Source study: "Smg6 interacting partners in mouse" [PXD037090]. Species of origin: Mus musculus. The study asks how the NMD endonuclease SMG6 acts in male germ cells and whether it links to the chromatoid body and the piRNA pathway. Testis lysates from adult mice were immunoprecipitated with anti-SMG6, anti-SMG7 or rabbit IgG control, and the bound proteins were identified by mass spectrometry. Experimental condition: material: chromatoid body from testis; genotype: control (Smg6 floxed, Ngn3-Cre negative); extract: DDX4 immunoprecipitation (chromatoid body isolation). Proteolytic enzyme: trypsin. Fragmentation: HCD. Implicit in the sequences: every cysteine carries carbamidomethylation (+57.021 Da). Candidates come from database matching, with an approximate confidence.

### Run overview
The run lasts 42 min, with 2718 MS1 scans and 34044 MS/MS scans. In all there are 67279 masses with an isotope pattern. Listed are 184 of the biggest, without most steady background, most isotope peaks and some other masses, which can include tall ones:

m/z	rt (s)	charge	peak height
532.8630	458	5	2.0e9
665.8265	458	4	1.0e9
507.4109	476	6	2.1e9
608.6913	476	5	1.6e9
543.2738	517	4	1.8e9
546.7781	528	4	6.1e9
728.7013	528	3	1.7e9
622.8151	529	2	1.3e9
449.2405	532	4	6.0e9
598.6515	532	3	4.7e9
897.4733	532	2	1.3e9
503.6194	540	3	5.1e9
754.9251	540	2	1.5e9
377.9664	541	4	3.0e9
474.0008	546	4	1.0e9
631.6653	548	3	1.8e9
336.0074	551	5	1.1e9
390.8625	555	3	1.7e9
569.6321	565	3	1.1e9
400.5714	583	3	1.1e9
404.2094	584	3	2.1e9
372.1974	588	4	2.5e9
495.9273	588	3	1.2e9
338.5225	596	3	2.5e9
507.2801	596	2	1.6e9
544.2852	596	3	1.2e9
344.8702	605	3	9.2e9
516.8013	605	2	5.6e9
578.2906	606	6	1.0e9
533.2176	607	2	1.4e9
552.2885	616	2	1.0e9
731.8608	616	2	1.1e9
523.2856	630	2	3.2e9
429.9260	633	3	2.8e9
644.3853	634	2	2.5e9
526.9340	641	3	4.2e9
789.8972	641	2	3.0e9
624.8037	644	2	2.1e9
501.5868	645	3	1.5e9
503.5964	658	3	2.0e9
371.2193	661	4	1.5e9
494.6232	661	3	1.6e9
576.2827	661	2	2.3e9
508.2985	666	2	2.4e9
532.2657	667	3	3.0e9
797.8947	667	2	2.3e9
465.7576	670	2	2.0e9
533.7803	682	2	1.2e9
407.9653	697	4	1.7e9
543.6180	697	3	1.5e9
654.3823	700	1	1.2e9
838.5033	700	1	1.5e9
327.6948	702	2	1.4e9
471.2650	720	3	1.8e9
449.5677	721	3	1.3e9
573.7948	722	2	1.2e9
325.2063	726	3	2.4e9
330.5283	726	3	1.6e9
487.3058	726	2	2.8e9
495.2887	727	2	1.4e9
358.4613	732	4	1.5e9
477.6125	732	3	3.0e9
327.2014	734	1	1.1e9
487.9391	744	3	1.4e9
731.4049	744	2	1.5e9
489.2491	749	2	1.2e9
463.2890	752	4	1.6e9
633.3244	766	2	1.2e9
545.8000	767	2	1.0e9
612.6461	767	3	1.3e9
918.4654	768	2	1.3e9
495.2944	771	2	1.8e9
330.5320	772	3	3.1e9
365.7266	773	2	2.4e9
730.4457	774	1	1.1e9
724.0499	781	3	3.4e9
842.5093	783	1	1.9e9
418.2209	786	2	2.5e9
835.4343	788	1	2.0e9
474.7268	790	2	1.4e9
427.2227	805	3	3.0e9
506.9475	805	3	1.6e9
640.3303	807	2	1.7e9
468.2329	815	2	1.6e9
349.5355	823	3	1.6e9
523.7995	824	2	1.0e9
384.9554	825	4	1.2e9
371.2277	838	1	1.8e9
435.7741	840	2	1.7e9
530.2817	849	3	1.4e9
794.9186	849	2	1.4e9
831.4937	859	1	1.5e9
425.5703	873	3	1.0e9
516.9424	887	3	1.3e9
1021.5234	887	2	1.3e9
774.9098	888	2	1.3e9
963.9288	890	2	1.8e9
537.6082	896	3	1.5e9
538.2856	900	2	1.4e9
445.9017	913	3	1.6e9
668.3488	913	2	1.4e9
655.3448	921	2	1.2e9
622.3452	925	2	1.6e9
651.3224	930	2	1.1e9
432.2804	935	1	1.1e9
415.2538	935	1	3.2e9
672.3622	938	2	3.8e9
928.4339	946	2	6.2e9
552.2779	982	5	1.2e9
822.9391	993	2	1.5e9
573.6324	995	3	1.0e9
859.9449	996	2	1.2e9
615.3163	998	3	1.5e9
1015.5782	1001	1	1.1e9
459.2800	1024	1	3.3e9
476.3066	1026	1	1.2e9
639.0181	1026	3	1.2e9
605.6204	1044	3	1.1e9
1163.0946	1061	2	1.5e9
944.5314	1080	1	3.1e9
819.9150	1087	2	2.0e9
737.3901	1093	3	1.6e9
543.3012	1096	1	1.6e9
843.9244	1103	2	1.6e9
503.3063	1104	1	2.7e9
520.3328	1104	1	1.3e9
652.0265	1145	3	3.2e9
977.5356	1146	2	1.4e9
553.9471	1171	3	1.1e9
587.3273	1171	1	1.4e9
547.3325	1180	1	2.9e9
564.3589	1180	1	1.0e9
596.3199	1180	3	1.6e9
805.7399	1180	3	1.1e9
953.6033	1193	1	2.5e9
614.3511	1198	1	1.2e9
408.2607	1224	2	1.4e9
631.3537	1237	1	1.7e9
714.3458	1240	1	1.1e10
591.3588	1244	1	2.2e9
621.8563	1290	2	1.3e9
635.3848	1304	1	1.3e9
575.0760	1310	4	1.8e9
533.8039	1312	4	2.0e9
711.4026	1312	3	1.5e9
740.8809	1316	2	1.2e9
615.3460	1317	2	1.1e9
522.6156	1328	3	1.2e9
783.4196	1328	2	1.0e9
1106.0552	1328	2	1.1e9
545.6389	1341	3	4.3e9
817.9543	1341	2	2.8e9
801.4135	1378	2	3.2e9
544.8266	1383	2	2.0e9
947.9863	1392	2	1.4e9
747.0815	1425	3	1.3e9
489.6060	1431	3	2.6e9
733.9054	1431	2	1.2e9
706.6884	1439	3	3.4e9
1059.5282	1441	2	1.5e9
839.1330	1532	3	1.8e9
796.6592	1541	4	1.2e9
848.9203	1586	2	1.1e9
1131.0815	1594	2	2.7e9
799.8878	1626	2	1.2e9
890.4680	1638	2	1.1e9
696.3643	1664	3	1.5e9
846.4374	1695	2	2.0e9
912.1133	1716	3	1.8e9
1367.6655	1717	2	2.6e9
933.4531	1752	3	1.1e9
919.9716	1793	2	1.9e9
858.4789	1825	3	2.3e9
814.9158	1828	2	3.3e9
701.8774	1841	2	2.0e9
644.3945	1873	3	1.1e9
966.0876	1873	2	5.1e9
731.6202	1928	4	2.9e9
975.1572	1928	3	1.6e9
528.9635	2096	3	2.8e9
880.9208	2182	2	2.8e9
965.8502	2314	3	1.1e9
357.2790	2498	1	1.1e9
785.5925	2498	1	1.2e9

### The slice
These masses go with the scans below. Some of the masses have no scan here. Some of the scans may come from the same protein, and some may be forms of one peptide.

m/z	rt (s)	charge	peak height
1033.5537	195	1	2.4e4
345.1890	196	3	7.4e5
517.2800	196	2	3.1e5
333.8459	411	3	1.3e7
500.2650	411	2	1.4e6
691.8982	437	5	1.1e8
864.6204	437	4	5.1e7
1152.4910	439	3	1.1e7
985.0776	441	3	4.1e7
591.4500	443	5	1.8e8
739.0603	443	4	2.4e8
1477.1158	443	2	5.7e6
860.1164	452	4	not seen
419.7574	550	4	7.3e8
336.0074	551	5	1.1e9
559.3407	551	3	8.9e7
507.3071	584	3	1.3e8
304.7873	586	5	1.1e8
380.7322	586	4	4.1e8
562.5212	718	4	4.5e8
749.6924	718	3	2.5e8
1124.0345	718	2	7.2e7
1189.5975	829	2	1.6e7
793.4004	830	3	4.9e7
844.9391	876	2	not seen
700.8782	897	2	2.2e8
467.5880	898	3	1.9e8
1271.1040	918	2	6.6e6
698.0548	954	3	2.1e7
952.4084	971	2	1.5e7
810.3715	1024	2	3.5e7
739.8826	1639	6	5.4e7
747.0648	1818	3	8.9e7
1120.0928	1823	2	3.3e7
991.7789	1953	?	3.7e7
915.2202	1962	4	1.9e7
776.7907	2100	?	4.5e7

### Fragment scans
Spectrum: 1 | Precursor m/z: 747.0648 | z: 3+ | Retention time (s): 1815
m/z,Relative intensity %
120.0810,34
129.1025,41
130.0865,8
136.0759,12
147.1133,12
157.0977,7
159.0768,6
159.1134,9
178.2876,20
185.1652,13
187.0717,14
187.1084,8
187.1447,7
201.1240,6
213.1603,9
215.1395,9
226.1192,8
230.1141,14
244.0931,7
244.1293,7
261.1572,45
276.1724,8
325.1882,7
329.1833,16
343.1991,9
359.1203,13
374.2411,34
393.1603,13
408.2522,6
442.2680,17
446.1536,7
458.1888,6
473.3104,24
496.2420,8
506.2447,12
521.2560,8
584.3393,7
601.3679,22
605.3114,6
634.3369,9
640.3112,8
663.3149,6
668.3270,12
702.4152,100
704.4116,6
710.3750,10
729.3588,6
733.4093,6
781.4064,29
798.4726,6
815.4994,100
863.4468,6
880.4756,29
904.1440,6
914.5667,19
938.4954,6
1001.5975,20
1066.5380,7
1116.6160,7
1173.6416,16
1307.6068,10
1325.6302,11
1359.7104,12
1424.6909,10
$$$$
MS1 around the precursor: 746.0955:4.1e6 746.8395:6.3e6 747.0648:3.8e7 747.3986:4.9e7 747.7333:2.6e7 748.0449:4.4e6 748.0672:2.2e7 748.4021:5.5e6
Best match: FKNMFLVGEGDSVITQVLNK, 0.99
Peak annotations:
120.0810 → imm(F)
129.1025 → y1-H2O
130.0865 → y1-NH3
147.1133 → y1
157.0977 → int. VG
159.0768 → int. GE-CO
159.1134 → int. SV-CO
185.1652 → int. LV-CO
187.0717 → int. GE
187.1084 → int. SV
187.1447 → int. IT-CO
213.1603 → int. LV
215.1395 → int. IT
230.1141 → int. TQ
244.0931 → int. GEG
244.1293 → y2-NH3
261.1572 → y2
276.1724 → b2
329.1833 → int. TQV
343.1991 → y6-NH3^2
359.1203 → int. GEGD
374.2411 → y3
393.1603 → int. NMF
408.2522 → y7^2
442.2680 → int. VITQ
473.3104 → y4
506.2447 → int. NMFL
521.2560 → b4
584.3393 → y5-NH3
601.3679 → y5
663.3149 → b12^2
668.3270 → b5
702.4152 → y6
781.4064 → b6
798.4726 → y7-NH3
815.4994 → y7
863.4468 → b7-NH3
880.4756 → b7
914.5667 → y8
1001.5975 → y9
1066.5380 → b9
1116.6160 → y10
1173.6416 → y11
1307.6068 → b12-H2O
1325.6302 → b12
1359.7104 → y13
1424.6909 → b13

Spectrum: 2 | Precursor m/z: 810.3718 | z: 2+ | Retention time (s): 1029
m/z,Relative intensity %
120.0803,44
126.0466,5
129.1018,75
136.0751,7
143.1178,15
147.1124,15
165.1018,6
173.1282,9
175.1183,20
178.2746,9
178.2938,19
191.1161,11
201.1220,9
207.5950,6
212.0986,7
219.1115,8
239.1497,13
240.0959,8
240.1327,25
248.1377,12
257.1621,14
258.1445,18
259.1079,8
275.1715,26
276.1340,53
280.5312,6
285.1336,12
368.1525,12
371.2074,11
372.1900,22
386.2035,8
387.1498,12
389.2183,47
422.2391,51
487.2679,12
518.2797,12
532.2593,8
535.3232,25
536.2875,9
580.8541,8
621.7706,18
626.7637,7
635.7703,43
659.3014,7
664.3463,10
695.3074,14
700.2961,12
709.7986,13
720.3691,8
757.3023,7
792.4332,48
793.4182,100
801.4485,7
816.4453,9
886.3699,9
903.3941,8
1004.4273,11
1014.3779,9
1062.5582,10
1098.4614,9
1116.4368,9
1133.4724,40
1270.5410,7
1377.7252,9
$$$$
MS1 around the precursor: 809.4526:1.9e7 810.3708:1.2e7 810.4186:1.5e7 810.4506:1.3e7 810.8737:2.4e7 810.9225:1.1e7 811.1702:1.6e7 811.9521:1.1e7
Best match: KQEEQMETEHFAL, 0.99
Peak annotations:
120.0803 → imm(F)
239.1497 → b2-H2O
240.1327 → b2-NH3
257.1621 → b2
386.2035 → b3
387.1498 → int. QEE
487.2679 → y4
626.7637 → b10-H2O^2
635.7703 → b10^2
700.2961 → b11-H2O^2
886.3699 → b7-NH3
903.3941 → b7
1004.4273 → b8
1116.4368 → b9-NH3
1133.4724 → b9
1270.5410 → b10

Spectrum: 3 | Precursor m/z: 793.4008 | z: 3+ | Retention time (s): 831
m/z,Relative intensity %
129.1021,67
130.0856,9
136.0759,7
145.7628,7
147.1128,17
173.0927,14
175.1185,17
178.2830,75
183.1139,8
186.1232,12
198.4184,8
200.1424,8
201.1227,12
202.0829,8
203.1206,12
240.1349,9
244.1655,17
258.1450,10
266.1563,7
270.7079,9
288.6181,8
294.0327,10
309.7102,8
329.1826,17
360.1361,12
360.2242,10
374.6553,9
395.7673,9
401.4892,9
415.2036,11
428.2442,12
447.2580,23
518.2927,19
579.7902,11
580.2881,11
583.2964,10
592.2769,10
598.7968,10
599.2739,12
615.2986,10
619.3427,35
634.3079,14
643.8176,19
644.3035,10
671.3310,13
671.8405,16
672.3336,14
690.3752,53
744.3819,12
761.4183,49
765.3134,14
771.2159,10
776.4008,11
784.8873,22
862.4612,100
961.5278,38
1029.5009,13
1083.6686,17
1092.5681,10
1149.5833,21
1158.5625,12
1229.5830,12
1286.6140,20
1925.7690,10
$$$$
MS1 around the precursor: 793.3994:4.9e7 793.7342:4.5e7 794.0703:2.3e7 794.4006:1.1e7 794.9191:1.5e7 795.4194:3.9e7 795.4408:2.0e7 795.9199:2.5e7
Best match: KAEKQVDTEEAGMVTAATASNVK, 0.99
Peak annotations:
129.1021 → y1-H2O
130.0856 → y1-NH3
147.1128 → y1
173.0927 → int. TA
183.1139 → b2-NH3
200.1424 → b2
201.1227 → int. VT
202.0829 → int. SN
240.1349 → int. EK-H2O
258.1450 → int. EK
329.1826 → b3
360.2242 → y3
447.2580 → y4
518.2927 → y5
579.7902 → b10^2
580.2881 → b10^2 13C
615.2986 → b11^2
619.3427 → y6
643.8176 → b12^2
690.3752 → y7
744.3819 → y8-NH3
761.4183 → y8
862.4612 → y9
961.5278 → y10
1029.5009 → b9
1092.5681 → y11
1149.5833 → y12
1158.5625 → b10
1229.5830 → b11
1286.6140 → b12

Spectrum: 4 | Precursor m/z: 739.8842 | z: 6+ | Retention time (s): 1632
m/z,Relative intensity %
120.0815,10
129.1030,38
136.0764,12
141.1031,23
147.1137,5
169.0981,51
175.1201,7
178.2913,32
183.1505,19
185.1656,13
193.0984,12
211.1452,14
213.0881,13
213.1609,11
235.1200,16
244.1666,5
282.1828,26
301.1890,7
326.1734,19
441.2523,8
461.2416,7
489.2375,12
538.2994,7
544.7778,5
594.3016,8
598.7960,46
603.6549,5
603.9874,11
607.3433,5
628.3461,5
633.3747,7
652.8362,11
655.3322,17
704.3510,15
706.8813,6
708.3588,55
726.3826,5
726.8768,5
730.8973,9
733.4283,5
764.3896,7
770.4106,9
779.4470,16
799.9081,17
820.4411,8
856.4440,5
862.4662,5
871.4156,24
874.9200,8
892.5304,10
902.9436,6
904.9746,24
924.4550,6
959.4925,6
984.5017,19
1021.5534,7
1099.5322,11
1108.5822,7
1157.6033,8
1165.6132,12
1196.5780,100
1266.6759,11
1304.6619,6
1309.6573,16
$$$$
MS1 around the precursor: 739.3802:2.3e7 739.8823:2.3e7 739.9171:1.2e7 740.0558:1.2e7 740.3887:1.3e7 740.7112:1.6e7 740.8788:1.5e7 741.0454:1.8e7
Best match: GYPHWPARVDEVPDGAVKPPTN(+0.98)KLPIFFFGTHETAFLGPK, 0.30; else something else, 0.70
Peak annotations:
120.0815 → imm(F)
129.1030 → y1-H2O
136.0764 → imm(Y)
147.1137 → y1
193.0984 → a2
244.1666 → y2
301.1890 → y3
603.6549 → y16^3
603.9874 → y16^3 13C
652.8362 → y12^2
704.3510 → b12^2
726.3826 → y13^2
733.4283 → y7
799.9081 → y14^2
856.4440 → y15^2
862.4662 → y8
904.9746 → y16^2
1157.6033 → y11
1304.6619 → y12

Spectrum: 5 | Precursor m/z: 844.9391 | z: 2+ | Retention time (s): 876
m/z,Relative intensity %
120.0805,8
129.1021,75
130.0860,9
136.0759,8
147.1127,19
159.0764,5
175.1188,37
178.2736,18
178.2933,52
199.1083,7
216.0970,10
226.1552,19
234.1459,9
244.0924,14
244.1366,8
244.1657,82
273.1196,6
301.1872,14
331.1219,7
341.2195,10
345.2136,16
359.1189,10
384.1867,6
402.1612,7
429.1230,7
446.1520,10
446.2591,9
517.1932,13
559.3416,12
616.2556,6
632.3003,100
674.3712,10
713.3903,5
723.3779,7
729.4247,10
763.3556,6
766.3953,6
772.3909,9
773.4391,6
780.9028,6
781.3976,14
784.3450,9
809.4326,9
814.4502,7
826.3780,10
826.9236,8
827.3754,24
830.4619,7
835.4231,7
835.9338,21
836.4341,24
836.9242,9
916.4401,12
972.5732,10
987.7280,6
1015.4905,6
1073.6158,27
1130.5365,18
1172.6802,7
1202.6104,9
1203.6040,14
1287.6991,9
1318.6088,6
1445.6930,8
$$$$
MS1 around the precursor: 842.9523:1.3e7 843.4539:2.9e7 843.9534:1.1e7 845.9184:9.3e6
Best match: ASNEDVTKAVDITTPK, 0.99
Peak annotations:
129.1021 → y1-H2O
130.0860 → y1-NH3
147.1127 → y1
159.0764 → b2
226.1552 → y2-H2O
244.1657 → y2
273.1196 → b3
301.1872 → int. TKA
331.1219 → int. SNE
345.2136 → y3
359.1189 → int. NED
402.1612 → b4
446.1520 → int. SNED
446.2591 → y4
517.1932 → b5
559.3416 → y5
616.2556 → b6
674.3712 → y6
773.4391 → y7
809.4326 → y15^2
827.3754 → b8-H2O
835.9338 → parent-H2O^2
836.4341 → parent-NH3^2
916.4401 → b9
972.5732 → y9
1015.4905 → b10
1073.6158 → y10
1130.5365 → b11
1172.6802 → y11
1287.6991 → y12
1445.6930 → b14

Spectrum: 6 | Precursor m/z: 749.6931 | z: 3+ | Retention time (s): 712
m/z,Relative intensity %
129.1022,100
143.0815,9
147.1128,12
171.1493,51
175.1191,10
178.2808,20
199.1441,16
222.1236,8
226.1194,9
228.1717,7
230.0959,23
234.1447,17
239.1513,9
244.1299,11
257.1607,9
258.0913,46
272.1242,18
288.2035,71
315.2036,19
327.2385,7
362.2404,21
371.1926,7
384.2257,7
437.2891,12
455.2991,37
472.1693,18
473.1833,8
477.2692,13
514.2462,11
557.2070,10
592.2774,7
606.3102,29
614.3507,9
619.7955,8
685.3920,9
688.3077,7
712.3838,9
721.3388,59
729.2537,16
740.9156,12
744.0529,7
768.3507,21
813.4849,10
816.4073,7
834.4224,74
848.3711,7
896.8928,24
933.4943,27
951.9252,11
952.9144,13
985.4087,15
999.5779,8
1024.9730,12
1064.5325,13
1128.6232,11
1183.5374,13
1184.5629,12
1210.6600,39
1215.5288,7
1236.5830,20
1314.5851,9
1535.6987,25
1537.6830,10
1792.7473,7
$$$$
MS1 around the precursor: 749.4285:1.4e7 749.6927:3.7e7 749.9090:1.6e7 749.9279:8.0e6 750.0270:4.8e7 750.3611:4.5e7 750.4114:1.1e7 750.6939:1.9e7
Best match: VVKQPCPSDGDMVIDEDKSK, 0.99
Peak annotations:
129.1022 → y1-H2O
147.1128 → y1
171.1493 → a2
199.1441 → b2
226.1194 → int. QP
228.1717 → int. VK
230.0959 → int. PC-CO
234.1447 → y2
244.1299 → int. DK
257.1607 → int. KQ
258.0913 → int. PC
327.2385 → b3
362.2404 → y3
437.2891 → b4-H2O
455.2991 → b4
472.1693 → int. PSDGD
477.2692 → y4
514.2462 → int. KQPC
557.2070 → int. PCPSD
592.2774 → b11^2
606.3102 → y5
712.3838 → b6
721.3388 → y6
768.3507 → y14^2
816.4073 → y7-H2O
834.4224 → y7
848.3711 → y15^2
896.8928 → y16^2
933.4943 → y8
951.9252 → y17-H2O^2
1024.9730 → y18^2
1064.5325 → y9
1183.5374 → b11
1236.5830 → y11
1314.5851 → b12
1535.6987 → y14

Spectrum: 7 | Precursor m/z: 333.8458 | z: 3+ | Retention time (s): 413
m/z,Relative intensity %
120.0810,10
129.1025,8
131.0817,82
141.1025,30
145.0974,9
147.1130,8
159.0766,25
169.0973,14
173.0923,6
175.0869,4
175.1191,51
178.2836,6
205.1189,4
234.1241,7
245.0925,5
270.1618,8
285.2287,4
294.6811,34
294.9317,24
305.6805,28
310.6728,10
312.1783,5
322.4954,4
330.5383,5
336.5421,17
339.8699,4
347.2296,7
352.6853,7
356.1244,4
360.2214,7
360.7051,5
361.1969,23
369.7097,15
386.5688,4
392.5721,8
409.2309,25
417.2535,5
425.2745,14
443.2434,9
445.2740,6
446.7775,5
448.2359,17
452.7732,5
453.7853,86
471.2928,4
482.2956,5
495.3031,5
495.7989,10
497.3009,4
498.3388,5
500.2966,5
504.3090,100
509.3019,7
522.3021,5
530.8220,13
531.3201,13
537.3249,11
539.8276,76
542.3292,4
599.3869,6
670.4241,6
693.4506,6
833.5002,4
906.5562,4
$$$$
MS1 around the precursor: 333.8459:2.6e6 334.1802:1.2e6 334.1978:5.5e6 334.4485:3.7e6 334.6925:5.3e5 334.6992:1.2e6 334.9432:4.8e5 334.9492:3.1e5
Best match: NFQAAHRR, 0.98
Peak annotations:
120.0810 → imm(F)
175.1191 → y1
234.1241 → a2
245.0925 → b2-NH3
270.1618 → y4^2
305.6805 → y5^2
361.1969 → y6-NH3^2
369.7097 → y6^2
443.2434 → y7^2

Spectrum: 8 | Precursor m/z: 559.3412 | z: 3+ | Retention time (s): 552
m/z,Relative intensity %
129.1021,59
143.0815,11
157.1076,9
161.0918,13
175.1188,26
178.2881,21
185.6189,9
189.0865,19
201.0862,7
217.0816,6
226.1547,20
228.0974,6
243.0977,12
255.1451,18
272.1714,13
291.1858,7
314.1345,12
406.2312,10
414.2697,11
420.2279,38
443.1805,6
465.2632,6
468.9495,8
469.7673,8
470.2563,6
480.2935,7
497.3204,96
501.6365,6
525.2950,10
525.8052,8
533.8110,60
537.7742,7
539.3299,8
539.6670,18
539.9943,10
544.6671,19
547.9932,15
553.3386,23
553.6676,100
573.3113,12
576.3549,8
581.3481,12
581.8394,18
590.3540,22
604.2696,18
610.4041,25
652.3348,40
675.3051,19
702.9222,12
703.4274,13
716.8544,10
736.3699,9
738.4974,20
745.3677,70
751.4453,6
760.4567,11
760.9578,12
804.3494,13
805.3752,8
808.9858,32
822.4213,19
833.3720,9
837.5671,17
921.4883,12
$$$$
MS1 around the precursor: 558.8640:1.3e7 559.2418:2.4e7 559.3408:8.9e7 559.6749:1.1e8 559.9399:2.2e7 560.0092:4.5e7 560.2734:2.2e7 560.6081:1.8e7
Best match: RGRPAATEVKIPKPR, 0.99
Peak annotations:
143.0815 → int. AA
157.1076 → y1-H2O
175.1188 → y1
185.6189 → b3^2
226.1547 → int. PK
255.1451 → y2-NH3
272.1714 → y2
420.2279 → b8^2
480.2935 → y4-NH3
497.3204 → y4
525.2950 → b10-NH3^2
533.8110 → b10^2
553.3386 → parent-H2O^3
553.6676 → parent-NH3^3
581.3481 → b11-H2O^2
581.8394 → b11-NH3^2
590.3540 → b11^2
610.4041 → y5
702.9222 → b13^2
703.4274 → b13^2 13C
738.4974 → y6
751.4453 → b14^2
760.4567 → y14^2
760.9578 → y14^2 13C
822.4213 → b8-NH3
837.5671 → y7
921.4883 → b9-NH3

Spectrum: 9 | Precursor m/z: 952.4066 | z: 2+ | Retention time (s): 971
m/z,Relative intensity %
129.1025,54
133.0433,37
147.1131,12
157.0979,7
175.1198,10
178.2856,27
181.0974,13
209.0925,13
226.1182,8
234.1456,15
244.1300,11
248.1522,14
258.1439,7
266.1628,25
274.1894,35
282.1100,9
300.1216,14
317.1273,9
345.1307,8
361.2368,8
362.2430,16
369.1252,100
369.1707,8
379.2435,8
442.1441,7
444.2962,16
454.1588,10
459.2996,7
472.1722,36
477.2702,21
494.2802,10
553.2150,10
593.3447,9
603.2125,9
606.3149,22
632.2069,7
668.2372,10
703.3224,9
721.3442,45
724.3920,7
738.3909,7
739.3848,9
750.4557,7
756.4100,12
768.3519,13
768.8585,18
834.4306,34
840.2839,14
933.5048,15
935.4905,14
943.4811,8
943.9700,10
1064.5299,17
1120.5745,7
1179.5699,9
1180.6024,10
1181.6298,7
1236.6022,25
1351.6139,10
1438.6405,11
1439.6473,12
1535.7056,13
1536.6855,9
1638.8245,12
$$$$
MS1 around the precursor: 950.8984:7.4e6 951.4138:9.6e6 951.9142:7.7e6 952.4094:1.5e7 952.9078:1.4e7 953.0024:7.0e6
Relative to scan 6, the neutral mass is about 343.26 Da lighter. The peaks in common include scan 6's y5, y6, y7, y8, y9, y11, y14 and y14^2. Shifted by that mass: that scan's b6 to 369.1252 (b3 here), b11 to 840.2839 (b8 here).
Best match: (-17.03)-QPCPSDGDMVIDEDKSK, 0.99
Peak annotations:
129.1025 → y1-H2O
133.0433 → imm(C(cam))
147.1131 → y1
181.0974 → a2
209.0925 → b2
234.1456 → y2
244.1300 → int. DK
282.1100 → int. PSD-H2O
300.1216 → int. PSD
362.2430 → y3
369.1252 → b3
472.1722 → int. PSDGD
477.2702 → y4
553.2150 → b5
603.2125 → int. PSDGDM
606.3149 → y5
668.2372 → b6
703.3224 → y6-H2O
721.3442 → y6
768.3519 → y14^2
768.8585 → y14^2 13C
834.4306 → y7
840.2839 → b8
933.5048 → y8
1064.5299 → y9
1179.5699 → y10
1236.6022 → y11
1351.6139 → y12
1438.6405 → y13
1439.6473 → y13 13C
1535.7056 → y14

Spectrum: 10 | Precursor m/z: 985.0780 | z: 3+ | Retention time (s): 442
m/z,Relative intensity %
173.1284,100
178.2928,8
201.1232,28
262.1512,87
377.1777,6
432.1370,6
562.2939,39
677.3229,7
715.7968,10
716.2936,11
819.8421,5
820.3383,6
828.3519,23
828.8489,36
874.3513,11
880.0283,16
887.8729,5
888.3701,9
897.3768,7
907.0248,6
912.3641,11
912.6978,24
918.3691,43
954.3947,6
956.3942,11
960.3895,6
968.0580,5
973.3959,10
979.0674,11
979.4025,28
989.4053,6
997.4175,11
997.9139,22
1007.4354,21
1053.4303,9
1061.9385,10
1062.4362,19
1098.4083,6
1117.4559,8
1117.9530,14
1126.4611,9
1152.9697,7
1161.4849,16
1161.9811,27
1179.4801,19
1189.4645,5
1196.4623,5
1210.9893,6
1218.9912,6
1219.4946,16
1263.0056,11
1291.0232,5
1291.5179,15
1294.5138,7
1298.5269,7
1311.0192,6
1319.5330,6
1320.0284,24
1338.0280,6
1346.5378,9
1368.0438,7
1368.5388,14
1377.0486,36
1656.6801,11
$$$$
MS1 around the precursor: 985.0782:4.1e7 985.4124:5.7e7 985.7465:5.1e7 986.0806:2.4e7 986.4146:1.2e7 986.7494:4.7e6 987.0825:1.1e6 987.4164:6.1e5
Best match: SLNGGSDAQESNHPQHN(+0.98)GDSNEDGKDSR, 0.98
Peak annotations:
173.1284 → a2
201.1232 → b2
262.1512 → y2
377.1777 → y3
562.2939 → y5
677.3229 → y6
716.2936 → y13^2
819.8421 → y15-H2O^2
820.3383 → y15-NH3^2
828.8489 → y15^2
887.8729 → b17^2
888.3701 → y16-H2O^2
897.3768 → y16^2
918.3691 → y26^3
954.3947 → y17^2
979.0674 → parent-H2O^3
979.4025 → parent-NH3^3
989.4053 → y18-NH3^2
997.9139 → y18^2
1007.4354 → y9
1053.4303 → y19-H2O^2
1062.4362 → y19^2
1117.4559 → y20-H2O^2
1117.9530 → y20-NH3^2
1126.4611 → y20^2
1152.9697 → y21-H2O^2
1161.4849 → y11-H2O
1161.9811 → y21^2
1179.4801 → y11
1196.4623 → b23^2
1210.9893 → y22-NH3^2
1219.4946 → y22^2
1263.0056 → y23^2
1291.5179 → y24^2
1294.5138 → y12
1311.0192 → y25-H2O^2
1320.0284 → y25^2
1338.0280 → b26-NH3^2
1346.5378 → b26^2
1368.0438 → y26-H2O^2
1368.5388 → y26-NH3^2
1377.0486 → y26^2
1656.6801 → y15

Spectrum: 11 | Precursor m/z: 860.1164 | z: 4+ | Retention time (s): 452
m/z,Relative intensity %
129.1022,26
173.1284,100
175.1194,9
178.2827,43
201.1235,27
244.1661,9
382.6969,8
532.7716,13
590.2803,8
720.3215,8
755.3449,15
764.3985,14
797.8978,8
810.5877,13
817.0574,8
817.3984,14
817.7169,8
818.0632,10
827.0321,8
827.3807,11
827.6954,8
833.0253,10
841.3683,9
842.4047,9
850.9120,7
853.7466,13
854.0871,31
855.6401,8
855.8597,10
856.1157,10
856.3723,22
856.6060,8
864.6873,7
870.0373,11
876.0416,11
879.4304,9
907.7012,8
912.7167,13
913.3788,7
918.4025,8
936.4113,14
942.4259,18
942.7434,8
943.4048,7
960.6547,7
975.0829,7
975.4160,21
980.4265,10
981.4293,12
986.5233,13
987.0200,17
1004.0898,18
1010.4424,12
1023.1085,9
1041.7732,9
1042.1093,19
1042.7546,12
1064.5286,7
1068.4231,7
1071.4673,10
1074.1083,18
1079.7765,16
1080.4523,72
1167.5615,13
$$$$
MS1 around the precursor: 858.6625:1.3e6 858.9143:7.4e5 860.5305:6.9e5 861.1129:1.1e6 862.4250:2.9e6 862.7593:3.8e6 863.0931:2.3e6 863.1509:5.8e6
Best match: SLNGGSDAQESNHPQHN(-17.03)GDSNEDGKDSREASSK, 0.10; else SLNGGSDAQESN(-17.03)HPQHNGDSNEDGKDSREASSK, 0.10; else SLN(-17.03)GGSDAQESNHPQHNGDSNEDGKDSREASSK, 0.10; else SLNGGSDAQESNHPQ(-17.03)HNGDSNEDGKDSREASSK, 0.05; else something else, 0.65
The peaks do not settle the modification site.
Peak annotations for the first candidate:
129.1022 → y1-H2O
173.1284 → a2
201.1235 → b2
382.6969 → y7^2
532.7716 → y10^2
590.2803 → y11^2
755.3449 → y14^2
764.3985 → y7
827.0321 → y23^3
841.3683 → y16^2
855.8597 → parent-NH3^4
856.1157 → parent-NH3^4 13C
856.3723 → parent-NH3^4 13C2
870.0373 → y24^3
879.4304 → y8
912.7167 → y25^3
936.4113 → y26^3
1041.7732 → y30^3
1042.1093 → y30^3 13C
1064.5286 → y10
1079.7765 → y31^3

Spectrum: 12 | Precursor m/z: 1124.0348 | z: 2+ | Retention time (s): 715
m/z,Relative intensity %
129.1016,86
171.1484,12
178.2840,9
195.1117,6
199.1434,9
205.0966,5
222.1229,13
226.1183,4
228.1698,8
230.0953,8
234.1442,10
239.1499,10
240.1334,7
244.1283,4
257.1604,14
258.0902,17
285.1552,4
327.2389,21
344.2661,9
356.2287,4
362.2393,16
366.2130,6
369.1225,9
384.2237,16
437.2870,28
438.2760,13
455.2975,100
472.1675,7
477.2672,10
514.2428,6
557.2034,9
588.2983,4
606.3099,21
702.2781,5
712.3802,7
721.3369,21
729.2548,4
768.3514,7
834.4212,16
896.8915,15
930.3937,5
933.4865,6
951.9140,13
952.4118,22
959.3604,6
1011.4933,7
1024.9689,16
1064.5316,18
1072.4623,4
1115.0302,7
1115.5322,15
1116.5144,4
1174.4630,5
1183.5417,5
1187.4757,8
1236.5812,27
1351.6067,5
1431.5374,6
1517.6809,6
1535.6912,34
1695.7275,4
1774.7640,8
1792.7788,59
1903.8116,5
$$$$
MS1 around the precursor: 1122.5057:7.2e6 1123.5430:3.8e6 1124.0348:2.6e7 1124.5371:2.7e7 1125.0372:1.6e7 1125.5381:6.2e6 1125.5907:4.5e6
Same neutral mass as scan 6, in a different charge state and at about the same time. The peaks in common include scan 6's y7, y8, y9, y11, y14, y14^2, y16^2 and y18^2.
Best match: VVKQPCPSDGDMVIDEDKSK, 0.99
Peak annotations:
129.1016 → y1-H2O
171.1484 → a2
199.1434 → b2
226.1183 → int. QP
228.1698 → int. VK
230.0953 → int. PC-CO
234.1442 → y2
244.1283 → int. DK
257.1604 → int. KQ
258.0902 → int. PC
327.2389 → b3
356.2287 → int. VKQ
362.2393 → y3
437.2870 → b4-H2O
438.2760 → b4-NH3
455.2975 → b4
472.1675 → int. PSDGD
477.2672 → y4
514.2428 → int. KQPC
557.2034 → int. PCPSD
588.2983 → y5-H2O
606.3099 → y5
712.3802 → b6
721.3369 → y6
768.3514 → y14^2
834.4212 → y7
896.8915 → y16^2
933.4865 → y8
951.9140 → y17-H2O^2
952.4118 → y17-NH3^2
1011.4933 → b9
1024.9689 → y18^2
1064.5316 → y9
1115.0302 → parent-H2O^2
1115.5322 → parent-NH3^2
1183.5417 → b11
1236.5812 → y11
1351.6067 → y12
1517.6809 → y14-H2O
1535.6912 → y14
1695.7275 → y15
1774.7640 → y16-H2O
1792.7788 → y16
1903.8116 → y17-NH3

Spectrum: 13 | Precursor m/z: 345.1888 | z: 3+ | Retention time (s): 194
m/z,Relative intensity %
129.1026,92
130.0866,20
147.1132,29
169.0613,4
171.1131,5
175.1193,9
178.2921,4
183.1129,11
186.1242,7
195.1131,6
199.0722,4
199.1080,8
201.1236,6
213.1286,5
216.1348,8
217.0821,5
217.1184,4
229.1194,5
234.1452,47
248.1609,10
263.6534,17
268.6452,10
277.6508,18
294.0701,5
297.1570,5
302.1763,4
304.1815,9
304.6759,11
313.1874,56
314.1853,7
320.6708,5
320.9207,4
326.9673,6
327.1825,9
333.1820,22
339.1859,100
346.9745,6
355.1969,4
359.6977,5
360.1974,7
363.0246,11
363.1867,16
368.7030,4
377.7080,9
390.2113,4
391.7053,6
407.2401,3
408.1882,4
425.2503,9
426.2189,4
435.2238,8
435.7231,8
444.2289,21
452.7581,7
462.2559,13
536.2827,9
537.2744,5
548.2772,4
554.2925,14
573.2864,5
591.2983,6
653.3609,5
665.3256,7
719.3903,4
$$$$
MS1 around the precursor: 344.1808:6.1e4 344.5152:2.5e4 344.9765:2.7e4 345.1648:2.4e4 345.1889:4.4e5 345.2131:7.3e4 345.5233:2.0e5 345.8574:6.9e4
Best match: EGKKEVESK, 0.99
Peak annotations:
129.1026 → y1-H2O
130.0866 → y1-NH3
147.1132 → y1
169.0613 → b2-H2O
186.1242 → int. GK
199.0722 → int. ES-H2O
201.1236 → int. EV-CO
213.1286 → b4-H2O^2
216.1348 → y2-H2O
217.0821 → int. ES
217.1184 → y2-NH3
229.1194 → int. EV
234.1452 → y2
277.6508 → b5-H2O^2
297.1570 → b3-H2O
302.1763 → y8^3
327.1825 → b6-H2O^2
339.1859 → parent-H2O^3
360.1974 → y6^2
363.1867 → y3
391.7053 → b7-H2O^2
425.2503 → b4-H2O
435.2238 → b8-H2O^2
435.7231 → b8-H2O^2 13C
444.2289 → b8^2
452.7581 → y8^2
462.2559 → y4
554.2925 → b5-H2O
573.2864 → y5-H2O
591.2983 → y5
653.3609 → b6-H2O
719.3903 → y6

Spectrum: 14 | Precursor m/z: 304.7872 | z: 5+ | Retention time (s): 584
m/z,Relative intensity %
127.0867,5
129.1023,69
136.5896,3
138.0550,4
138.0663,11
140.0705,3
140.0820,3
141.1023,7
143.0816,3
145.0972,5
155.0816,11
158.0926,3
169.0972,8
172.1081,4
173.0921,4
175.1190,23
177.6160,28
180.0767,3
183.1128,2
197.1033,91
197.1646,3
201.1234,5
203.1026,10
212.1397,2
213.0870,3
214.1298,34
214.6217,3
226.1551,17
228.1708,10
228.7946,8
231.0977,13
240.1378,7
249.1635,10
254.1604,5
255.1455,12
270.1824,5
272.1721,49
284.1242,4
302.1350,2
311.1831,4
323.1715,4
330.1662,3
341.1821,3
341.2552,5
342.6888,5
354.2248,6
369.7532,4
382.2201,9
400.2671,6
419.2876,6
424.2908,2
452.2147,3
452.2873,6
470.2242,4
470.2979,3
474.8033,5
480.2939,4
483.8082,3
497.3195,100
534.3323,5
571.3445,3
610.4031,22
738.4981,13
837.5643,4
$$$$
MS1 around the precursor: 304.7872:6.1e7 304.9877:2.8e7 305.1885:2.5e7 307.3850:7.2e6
Against scan 8, the neutral mass is about 156.10 Da lighter. Recurring here: that scan's y1, y2, y4, y5, y6 and y7.
Best match: GRPAATEVKIPKPR, 0.99
Peak annotations:
136.5896 → y2^2
141.1023 → int. PA-CO
143.0816 → int. AA
145.0972 → int. AT-CO
155.0816 → int. AT-H2O
158.0926 → y1-NH3
169.0972 → int. PA
173.0921 → int. AT
175.1190 → y1
197.1033 → b2-NH3
203.1026 → int. TE-CO
213.0870 → int. TE-H2O
214.1298 → b2
226.1551 → int. PK
228.1708 → int. VK
231.0977 → int. TE
249.1635 → y4^2
254.1604 → y2-H2O
255.1455 → y2-NH3
272.1721 → y2
284.1242 → int. ATE-H2O
302.1350 → int. ATE
311.1831 → b3
330.1662 → int. TEV
341.1821 → int. PAAT
341.2552 → int. VKI
354.2248 → a4
369.7532 → y6^2
382.2201 → b4
400.2671 → y3
419.2876 → y7^2
470.2242 → int. PAATE
470.2979 → int. EVKI
474.8033 → y8-H2O^2
480.2939 → y4-NH3
483.8082 → y8^2
497.3195 → y4
534.3323 → y9^2
610.4031 → y5
738.4981 → y6
837.5643 → y7

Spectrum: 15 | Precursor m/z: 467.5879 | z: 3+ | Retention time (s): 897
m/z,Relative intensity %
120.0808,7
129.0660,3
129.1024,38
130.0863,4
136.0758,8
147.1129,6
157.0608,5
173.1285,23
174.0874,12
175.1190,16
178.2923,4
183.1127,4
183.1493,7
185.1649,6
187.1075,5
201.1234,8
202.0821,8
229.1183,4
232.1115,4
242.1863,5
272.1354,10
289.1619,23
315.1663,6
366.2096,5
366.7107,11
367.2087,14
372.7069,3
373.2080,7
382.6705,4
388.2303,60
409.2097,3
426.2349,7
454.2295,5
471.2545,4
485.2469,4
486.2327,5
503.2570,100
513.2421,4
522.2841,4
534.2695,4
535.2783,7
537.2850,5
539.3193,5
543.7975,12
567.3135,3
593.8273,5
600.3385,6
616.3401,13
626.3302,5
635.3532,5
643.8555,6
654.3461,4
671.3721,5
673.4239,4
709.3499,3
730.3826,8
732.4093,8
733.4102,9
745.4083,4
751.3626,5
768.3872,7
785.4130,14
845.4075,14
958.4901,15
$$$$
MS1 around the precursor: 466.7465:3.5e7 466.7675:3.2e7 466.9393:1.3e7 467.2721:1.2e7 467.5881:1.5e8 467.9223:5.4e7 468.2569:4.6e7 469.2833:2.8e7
Best match: NSLKIDNLDVNR, 0.99
Peak annotations:
173.1285 → int. SL-CO
174.0874 → a2
175.1190 → y1
183.1127 → int. SL-H2O
201.1234 → int. SL
202.0821 → b2
229.1183 → int. ID
242.1863 → int. LK
272.1354 → y2-NH3
289.1619 → y2
315.1663 → b3
388.2303 → y3
426.2349 → b4-NH3
471.2545 → int. KIDN
485.2469 → y4-H2O
486.2327 → y4-NH3
503.2570 → y4
535.2783 → y9-NH3^2
539.3193 → b5-NH3
543.7975 → y9^2
600.3385 → y10^2
616.3401 → y5
643.8555 → y11^2
654.3461 → b6-NH3
671.3721 → b6
730.3826 → y6
768.3872 → b7-NH3
785.4130 → b7
845.4075 → y7
958.4901 → y8

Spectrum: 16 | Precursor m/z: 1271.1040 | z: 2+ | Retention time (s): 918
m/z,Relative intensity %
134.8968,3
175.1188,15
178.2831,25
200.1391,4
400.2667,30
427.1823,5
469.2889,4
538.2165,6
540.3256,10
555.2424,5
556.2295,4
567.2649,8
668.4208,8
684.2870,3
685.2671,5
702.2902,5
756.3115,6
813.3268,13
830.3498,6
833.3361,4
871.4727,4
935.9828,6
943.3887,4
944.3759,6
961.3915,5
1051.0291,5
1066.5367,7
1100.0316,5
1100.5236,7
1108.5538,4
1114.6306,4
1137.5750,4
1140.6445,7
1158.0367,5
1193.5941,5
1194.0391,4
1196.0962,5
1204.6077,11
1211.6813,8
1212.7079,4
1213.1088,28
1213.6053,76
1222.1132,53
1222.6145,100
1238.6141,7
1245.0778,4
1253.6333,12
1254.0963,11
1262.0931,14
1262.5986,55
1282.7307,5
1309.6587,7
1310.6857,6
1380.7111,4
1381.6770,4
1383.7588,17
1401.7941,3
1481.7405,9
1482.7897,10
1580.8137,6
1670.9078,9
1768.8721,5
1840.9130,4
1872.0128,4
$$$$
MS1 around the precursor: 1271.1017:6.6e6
Best match: QVDTEEAGMVTAATASNVKAS(+79.97)PKR, 0.99
Peak annotations:
175.1188 → y1
200.1391 → a2
400.2667 → y3
427.1823 → b4-NH3
469.2889 → y4-H3PO4
540.3256 → y5-H3PO4
555.2424 → b5-H2O
556.2295 → b5-NH3
567.2649 → y4
668.4208 → y6-H3PO4
684.2870 → b6-H2O
685.2671 → b6-NH3
702.2902 → b6
813.3268 → b8-NH3
830.3498 → b8
871.4727 → y18-H3PO4^2
935.9828 → y19-H3PO4^2
943.3887 → b9-H2O
961.3915 → b9
1051.0291 → y21-H3PO4^2
1066.5367 → y9
1100.0316 → y21^2
1100.5236 → y21^2 13C
1108.5538 → y22-H3PO4^2
1137.5750 → y10
1140.6445 → y11-H3PO4
1211.6813 → y12-H3PO4
1222.1132 → parent-H3PO4^2
1222.6145 → parent-H3PO4^2 13C
1238.6141 → y11
1262.0931 → parent-H2O^2
1262.5986 → parent-NH3^2
1282.7307 → y13-H3PO4
1309.6587 → y12
1383.7588 → y14-H3PO4
1481.7405 → y14
1580.8137 → y15
1670.9078 → y17-H3PO4
1768.8721 → y17

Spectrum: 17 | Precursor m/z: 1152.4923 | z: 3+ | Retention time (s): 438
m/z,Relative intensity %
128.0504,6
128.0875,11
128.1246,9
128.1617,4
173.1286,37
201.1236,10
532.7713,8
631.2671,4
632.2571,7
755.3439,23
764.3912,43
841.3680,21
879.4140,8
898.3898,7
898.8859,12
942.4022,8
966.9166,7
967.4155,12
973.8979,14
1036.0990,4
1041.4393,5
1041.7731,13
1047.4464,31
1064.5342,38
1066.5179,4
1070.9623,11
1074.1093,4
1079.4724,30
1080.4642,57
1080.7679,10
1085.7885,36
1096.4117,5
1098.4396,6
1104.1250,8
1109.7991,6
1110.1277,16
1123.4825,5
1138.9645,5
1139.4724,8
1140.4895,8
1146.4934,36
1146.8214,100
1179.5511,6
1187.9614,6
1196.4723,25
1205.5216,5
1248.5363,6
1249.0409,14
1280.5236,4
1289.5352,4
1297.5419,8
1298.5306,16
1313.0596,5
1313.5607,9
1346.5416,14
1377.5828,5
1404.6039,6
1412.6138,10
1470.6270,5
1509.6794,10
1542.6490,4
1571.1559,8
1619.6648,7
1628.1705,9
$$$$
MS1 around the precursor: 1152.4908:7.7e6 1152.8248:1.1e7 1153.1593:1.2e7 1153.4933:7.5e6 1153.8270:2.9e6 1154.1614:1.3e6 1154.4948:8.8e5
Compared with scan 10, the neutral mass is about 502.24 Da heavier. The peaks in common include scan 10's b2, b23^2 and b26^2. Moved by the same mass: that scan's y2 to 764.3912 (y7 here), y3 to 879.4140 (y8 here), y5 to 1064.5342 (y10 here), y6 to 1179.5511 (y11 here), y9 to 1509.6794 (y14 here).
Best match: SLNGGSDAQESN(+0.98)HPQHNGDSNEDGKDSREASSK, 0.75; else SLNGGSDAQESNHPQHN(+0.98)GDSNEDGKDSREASSK, 0.15
The peaks do not settle the modification site.
Peak annotations for the first candidate:
173.1286 → a2
201.1236 → b2
532.7713 → y10^2
631.2671 → b7
755.3439 → y14^2
764.3912 → y7
841.3680 → y16^2
879.4140 → y8
898.3898 → y17^2
898.8859 → y17^2 13C
966.9166 → y18^2
967.4155 → y18^2 13C
973.8979 → b19^2
1064.5342 → y10
1070.9623 → y20-NH3^2
1079.4724 → y20^2
1085.7885 → y31^3
1123.4825 → y32^3
1138.9645 → b22^2
1139.4724 → b22^2 13C
1146.4934 → parent-H2O^3
1146.8214 → parent-NH3^3
1179.5511 → y11
1187.9614 → b23-NH3^2
1196.4723 → b23^2
1205.5216 → y22^2
1249.0409 → y23^2
1280.5236 → b13-H2O
1298.5306 → b13
1313.5607 → y24^2
1346.5416 → b26^2
1377.5828 → y25^2
1404.6039 → y26-NH3^2
1470.6270 → y27^2
1509.6794 → y14
1542.6490 → y29^2
1571.1559 → y30^2
1619.6648 → y31-NH3^2
1628.1705 → y31^2

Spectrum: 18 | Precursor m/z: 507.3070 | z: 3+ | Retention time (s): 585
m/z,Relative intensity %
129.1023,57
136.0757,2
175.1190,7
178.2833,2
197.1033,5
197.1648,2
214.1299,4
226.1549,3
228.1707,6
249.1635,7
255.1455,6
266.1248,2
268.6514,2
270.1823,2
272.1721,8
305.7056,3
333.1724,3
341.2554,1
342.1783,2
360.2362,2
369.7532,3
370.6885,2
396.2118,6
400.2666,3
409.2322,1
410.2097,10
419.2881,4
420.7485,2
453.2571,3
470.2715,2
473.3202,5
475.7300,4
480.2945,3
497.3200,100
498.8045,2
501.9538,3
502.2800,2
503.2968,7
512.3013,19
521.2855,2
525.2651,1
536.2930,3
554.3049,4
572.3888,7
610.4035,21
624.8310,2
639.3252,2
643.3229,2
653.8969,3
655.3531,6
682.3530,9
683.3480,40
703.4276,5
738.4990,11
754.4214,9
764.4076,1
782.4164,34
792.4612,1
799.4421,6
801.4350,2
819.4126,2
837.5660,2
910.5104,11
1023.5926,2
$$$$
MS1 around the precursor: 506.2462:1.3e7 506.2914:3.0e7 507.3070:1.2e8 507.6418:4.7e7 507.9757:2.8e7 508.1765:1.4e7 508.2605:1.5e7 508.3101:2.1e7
Same neutral mass as scan 14, at another charge and at about the same time. Recurring here: scan 14's y3, y4, y4^2, y5, y6, y6^2, y7 and y7^2.
Best match: GRPAATEVKIPKPR, 0.99
Peak annotations:
175.1190 → y1
197.1033 → b2-NH3
214.1299 → b2
226.1549 → int. PK
228.1707 → int. VK
249.1635 → y4^2
255.1455 → y2-NH3
268.6514 → b6-H2O^2
272.1721 → y2
305.7056 → y5^2
333.1724 → b7-H2O^2
341.2554 → int. VKI
342.1783 → b7^2
369.7532 → y6^2
400.2666 → y3
419.2881 → y7^2
453.2571 → b5
480.2945 → y4-NH3
497.3200 → y4
503.2968 → b10-H2O^2
512.3013 → b10^2
536.2930 → b6-H2O
554.3049 → b6
610.4035 → y5
653.8969 → y12^2
655.3531 → a7
683.3480 → b7
738.4990 → y6
754.4214 → a8
764.4076 → b8-H2O
782.4164 → b8
837.5660 → y7
910.5104 → b9
1023.5926 → b10

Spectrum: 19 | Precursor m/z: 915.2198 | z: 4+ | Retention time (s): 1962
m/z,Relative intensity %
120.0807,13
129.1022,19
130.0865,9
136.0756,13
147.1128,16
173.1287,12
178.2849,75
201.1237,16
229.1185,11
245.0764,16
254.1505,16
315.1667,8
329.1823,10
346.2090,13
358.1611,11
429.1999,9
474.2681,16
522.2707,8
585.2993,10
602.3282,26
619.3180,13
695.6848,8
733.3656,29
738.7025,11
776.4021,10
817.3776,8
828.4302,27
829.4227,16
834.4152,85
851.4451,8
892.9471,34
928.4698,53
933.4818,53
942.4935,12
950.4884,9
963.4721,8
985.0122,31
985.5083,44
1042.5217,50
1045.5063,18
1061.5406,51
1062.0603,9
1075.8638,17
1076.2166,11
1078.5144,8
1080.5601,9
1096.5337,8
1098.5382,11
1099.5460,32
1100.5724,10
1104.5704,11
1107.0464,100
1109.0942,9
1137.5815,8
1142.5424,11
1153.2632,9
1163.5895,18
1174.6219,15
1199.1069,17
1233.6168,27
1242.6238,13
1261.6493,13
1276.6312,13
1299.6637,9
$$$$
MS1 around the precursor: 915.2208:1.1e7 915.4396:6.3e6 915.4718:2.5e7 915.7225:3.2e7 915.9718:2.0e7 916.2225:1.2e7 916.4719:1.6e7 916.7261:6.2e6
Best match: NSLKIDNLDVNRCIEALDELASLQVTMQQAQK, 0.99
Peak annotations:
129.1022 → y1-H2O
130.0865 → y1-NH3
147.1128 → y1
173.1287 → int. SL-CO
201.1237 → int. SL
229.1185 → int. ID
245.0764 → int. DE
315.1667 → b3
329.1823 → y3-NH3
346.2090 → y3
358.1611 → int. LDE
429.1999 → int. EALD
474.2681 → y4
522.2707 → y9-H2O^2
585.2993 → y5-NH3
602.3282 → y5
619.3180 → b16^3
733.3656 → y6
828.4302 → b14^2
834.4152 → y7
892.9471 → b15^2
928.4698 → b16^2
933.4818 → y8
985.0122 → b17^2
985.5083 → b17^2 13C
1042.5217 → b18^2
1061.5406 → y9
1098.5382 → b19-NH3^2
1107.0464 → b19^2
1163.5895 → b20^2
1174.6219 → y10
1199.1069 → b21^2
1233.6168 → b22-H2O^2
1242.6238 → b22^2
1261.6493 → y11

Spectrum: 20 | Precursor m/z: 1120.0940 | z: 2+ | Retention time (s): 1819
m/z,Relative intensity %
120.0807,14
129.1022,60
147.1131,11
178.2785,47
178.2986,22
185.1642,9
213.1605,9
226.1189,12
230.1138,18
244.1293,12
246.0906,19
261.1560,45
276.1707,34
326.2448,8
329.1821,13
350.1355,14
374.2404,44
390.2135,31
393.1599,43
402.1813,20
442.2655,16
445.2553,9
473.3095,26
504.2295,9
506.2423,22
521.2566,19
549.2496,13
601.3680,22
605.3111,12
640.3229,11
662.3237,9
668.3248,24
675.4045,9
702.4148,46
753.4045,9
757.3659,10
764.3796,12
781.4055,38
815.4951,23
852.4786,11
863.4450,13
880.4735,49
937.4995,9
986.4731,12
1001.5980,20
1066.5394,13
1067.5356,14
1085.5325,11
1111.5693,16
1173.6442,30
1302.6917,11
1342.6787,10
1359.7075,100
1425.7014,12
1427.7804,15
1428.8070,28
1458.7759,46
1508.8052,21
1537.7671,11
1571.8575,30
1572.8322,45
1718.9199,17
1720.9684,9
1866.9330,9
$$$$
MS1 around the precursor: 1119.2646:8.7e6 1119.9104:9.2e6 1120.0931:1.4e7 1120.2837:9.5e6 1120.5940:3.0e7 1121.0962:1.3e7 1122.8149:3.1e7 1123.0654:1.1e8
The same neutral mass as scan 1, in a different charge state and at about the same time. The peaks in common include that scan's y3, y4, y5, y6, y7, y9, y11 and y13.
Best match: FKNMFLVGEGDSVITQVLNK, 0.99
Peak annotations:
120.0807 → imm(F)
129.1022 → y1-H2O
147.1131 → y1
185.1642 → int. LV-CO
213.1605 → int. LV
230.1138 → int. TQ
244.1293 → y2-NH3
246.0906 → int. NM
261.1560 → y2
276.1707 → b2
329.1821 → int. TQV
374.2404 → y3
390.2135 → b3
393.1599 → int. NMF
442.2655 → int. VITQ
473.3095 → y4
504.2295 → b4-NH3
506.2423 → int. NMFL
521.2566 → b4
601.3680 → y5
640.3229 → a5
668.3248 → b5
702.4148 → y6
764.3796 → b6-NH3
781.4055 → b6
815.4951 → y7
852.4786 → a7
863.4450 → b7-NH3
880.4735 → b7
937.4995 → b8
1001.5980 → y9
1066.5394 → b9
1067.5356 → b9 13C
1111.5693 → parent-NH3^2
1173.6442 → y11
1302.6917 → y12
1342.6787 → y13-NH3
1359.7075 → y13
1458.7759 → y14
1537.7671 → b14
1571.8575 → y15
1718.9199 → y16

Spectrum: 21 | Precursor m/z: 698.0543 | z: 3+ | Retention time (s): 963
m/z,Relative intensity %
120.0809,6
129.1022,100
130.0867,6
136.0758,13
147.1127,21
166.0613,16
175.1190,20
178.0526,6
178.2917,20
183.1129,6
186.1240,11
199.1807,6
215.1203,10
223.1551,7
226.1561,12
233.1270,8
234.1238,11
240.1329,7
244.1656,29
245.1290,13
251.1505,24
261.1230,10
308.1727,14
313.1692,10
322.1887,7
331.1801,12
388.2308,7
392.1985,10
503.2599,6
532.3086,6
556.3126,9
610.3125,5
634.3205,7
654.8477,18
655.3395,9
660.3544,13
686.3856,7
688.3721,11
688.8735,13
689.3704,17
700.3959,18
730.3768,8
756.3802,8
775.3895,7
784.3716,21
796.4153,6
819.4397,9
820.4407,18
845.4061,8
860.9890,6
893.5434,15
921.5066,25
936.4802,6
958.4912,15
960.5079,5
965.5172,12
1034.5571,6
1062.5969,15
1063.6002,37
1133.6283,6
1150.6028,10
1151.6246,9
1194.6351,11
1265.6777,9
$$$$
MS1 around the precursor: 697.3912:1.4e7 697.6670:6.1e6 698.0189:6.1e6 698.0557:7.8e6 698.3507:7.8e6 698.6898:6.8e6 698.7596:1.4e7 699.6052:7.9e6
Compared with scan 15, the neutral mass is about 691.40 Da heavier. The peaks in common include that scan's y1, y3, y4, y6, y7 and y8.
Best match: IHAEIKNSLKIDNLDVNR, 0.90
Peak annotations:
175.1190 → y1
223.1551 → a2
251.1505 → b2
322.1887 → b3
388.2308 → y3
503.2599 → y4
730.3768 → y6
845.4061 → y7
921.5066 → y16^2
958.4912 → y8

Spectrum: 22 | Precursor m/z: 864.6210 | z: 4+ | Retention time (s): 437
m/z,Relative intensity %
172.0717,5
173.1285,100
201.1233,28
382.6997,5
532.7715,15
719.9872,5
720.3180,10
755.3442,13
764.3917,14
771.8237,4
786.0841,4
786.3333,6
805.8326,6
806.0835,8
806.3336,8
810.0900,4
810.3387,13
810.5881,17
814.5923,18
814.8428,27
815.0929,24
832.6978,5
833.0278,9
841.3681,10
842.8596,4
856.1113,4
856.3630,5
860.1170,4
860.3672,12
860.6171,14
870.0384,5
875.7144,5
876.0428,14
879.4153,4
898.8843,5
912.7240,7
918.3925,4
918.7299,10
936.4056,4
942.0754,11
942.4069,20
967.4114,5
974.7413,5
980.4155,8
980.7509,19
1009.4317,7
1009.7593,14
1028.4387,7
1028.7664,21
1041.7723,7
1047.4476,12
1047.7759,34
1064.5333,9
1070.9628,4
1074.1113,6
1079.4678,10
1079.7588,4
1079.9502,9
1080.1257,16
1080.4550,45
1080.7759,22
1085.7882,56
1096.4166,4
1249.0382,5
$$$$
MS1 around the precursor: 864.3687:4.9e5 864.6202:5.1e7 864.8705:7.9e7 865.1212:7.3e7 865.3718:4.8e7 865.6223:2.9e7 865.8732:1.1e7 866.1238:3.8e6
Against scan 10, the neutral mass is about 502.24 Da heavier. Recurring here: that scan's b2. Moved by the same mass, divided by the ion's charge: scan 10's y2 to 764.3917 (y7 here), y3 to 879.4153 (y8 here), y5 to 1064.5333 (y10 here), y13^2 to 967.4114 (y18^2 here), y18^2 to 1249.0382 (y23^2 here).
Best match: SLNGGSDAQESNHPQHN(+0.98)GDSNEDGKDSREASSK, 0.98
Peak annotations:
172.0717 → int. NG
173.1285 → a2
201.1233 → b2
382.6997 → y7^2
532.7715 → y10^2
720.3180 → y20^3
755.3442 → y14^2
764.3917 → y7
786.0841 → y30^4
786.3333 → y30^4 13C
814.5923 → y31^4
814.8428 → y31^4 13C
815.0929 → y31^4 13C2
833.0278 → y23^3
841.3681 → y16^2
842.8596 → y32^4
860.1170 → parent-H2O^4
860.3672 → parent-NH3^4
860.6171 → parent-NH3^4 13C
876.0428 → y24^3
879.4153 → y8
898.8843 → y17^2
918.7299 → y25^3
942.4069 → y26^3
967.4114 → y18^2
980.7509 → y27^3
1009.7593 → y28^3
1028.4387 → b11-H2O
1028.7664 → y29^3
1047.7759 → y30^3
1064.5333 → y10
1070.9628 → y20-H2O^2
1085.7882 → y31^3
1249.0382 → y23^2

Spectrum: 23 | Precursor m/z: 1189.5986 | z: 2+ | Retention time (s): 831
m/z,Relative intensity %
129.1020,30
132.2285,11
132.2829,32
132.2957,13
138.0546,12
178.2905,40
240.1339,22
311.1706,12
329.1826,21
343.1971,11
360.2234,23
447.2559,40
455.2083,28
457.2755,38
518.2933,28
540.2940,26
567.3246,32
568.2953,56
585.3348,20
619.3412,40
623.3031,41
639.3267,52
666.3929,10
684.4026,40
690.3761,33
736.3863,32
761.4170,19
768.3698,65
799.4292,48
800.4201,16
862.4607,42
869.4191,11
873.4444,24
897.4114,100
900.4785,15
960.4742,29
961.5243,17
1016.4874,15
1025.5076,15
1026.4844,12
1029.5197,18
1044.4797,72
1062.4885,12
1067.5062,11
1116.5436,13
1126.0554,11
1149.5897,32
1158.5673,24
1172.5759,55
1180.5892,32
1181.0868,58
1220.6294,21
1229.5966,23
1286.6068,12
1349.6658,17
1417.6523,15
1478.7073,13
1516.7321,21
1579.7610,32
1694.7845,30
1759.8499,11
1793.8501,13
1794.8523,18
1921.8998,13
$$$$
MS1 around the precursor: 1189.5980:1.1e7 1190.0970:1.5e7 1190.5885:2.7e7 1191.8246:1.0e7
Same neutral mass as scan 3, in a different charge state and at about the same time. The peaks in common include that scan's y4, y5, y6, y7, y8, y9, y10 and y12.
Best match: KAEKQVDTEEAGMVTAATASNVK, 0.99
Peak annotations:
129.1020 → y1-H2O
311.1706 → b3-H2O
329.1826 → b3
343.1971 → y3-NH3
360.2234 → y3
447.2559 → y4
457.2755 → b4
518.2933 → y5
567.3246 → b5-H2O
585.3348 → b5
619.3412 → y6
666.3929 → b6-H2O
684.4026 → b6
690.3761 → y7
761.4170 → y8
799.4292 → b7
862.4607 → y9
900.4785 → b8
961.5243 → y10
1025.5076 → y20^2
1029.5197 → b9
1116.5436 → b22^2
1149.5897 → y12
1158.5673 → b10
1180.5892 → parent-H2O^2
1181.0868 → parent-NH3^2
1220.6294 → y13
1229.5966 → b11
1349.6658 → y14
1417.6523 → b13
1478.7073 → y15
1516.7321 → b14
1579.7610 → y16
1694.7845 → y17
1759.8499 → b17
1793.8501 → y18
1794.8523 → y18 13C
1921.8998 → y19

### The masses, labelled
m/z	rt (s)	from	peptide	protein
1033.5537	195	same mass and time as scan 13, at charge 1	EGKKEVESK	Psip1
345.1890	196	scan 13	EGKKEVESK	Psip1
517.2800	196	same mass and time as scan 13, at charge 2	EGKKEVESK	Psip1
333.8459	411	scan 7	NFQAAHRR	Psip1
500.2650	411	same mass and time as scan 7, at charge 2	NFQAAHRR	Psip1
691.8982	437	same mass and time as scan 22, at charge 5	SLNGGSDAQESNHPQHN(+0.98)GDSNEDGKDSREASSK	Psip1
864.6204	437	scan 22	SLNGGSDAQESNHPQHN(+0.98)GDSNEDGKDSREASSK	Psip1
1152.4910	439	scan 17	SLNGGSDAQESN(+0.98)HPQHNGDSNEDGKDSREASSK (site uncertain)	Psip1
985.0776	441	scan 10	SLNGGSDAQESNHPQHN(+0.98)GDSNEDGKDSR	Psip1
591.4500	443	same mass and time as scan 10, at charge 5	SLNGGSDAQESNHPQHN(+0.98)GDSNEDGKDSR	Psip1
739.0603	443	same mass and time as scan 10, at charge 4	SLNGGSDAQESNHPQHN(+0.98)GDSNEDGKDSR	Psip1
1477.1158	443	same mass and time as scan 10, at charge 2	SLNGGSDAQESNHPQHN(+0.98)GDSNEDGKDSR	Psip1
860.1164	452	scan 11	SLNGGSDAQESNHPQHN(-17.03)GDSNEDGKDSREASSK (only a guess)	Psip1, if the peptide is right
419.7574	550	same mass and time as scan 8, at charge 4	RGRPAATEVKIPKPR	Psip1
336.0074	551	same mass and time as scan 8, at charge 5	RGRPAATEVKIPKPR	Psip1
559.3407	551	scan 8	RGRPAATEVKIPKPR	Psip1
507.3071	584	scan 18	GRPAATEVKIPKPR	Psip1
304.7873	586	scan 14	GRPAATEVKIPKPR	Psip1
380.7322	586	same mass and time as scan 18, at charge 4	GRPAATEVKIPKPR	Psip1
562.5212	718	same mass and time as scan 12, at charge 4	VVKQPCPSDGDMVIDEDKSK	Psip1
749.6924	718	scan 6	VVKQPCPSDGDMVIDEDKSK	Psip1
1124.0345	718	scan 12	VVKQPCPSDGDMVIDEDKSK	Psip1
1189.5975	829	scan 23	KAEKQVDTEEAGMVTAATASNVK	Psip1
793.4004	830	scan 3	KAEKQVDTEEAGMVTAATASNVK	Psip1
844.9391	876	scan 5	ASNEDVTKAVDITTPK	Psip1
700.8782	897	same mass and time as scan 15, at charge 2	NSLKIDNLDVNR	Psip1
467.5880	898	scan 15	NSLKIDNLDVNR	Psip1
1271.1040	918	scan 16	QVDTEEAGMVTAATASNVKAS(+79.97)PKR	Psip1
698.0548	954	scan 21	IHAEIKNSLKIDNLDVNR	Psip1
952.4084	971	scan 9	(-17.03)-QPCPSDGDMVIDEDKSK	Psip1
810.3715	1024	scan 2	KQEEQMETEHFAL	a variant or close relative of Psip1
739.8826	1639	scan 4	GYPHWPARVDEVPDGAVKPPTN(+0.98)KLPIFFFGTHETAFLGPK (only a guess)	Psip1, if the peptide is right
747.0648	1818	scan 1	FKNMFLVGEGDSVITQVLNK	Psip1
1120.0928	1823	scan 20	FKNMFLVGEGDSVITQVLNK	Psip1
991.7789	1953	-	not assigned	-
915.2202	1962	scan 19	NSLKIDNLDVNRCIEALDELASLQVTMQQAQK	Psip1
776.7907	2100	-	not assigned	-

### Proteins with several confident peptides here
- Scans 1, 2, 3, 5, 6, 7, 8, 9, 10, 12, 13, 14, 15, 16, 17, 18, 19, 20, 21, 22 and 23: 16 peptides of PC4 and SFRS1-interacting protein (Psip1, Q99JF8) or of its close relatives. Scans 4 and 11 may belong here too.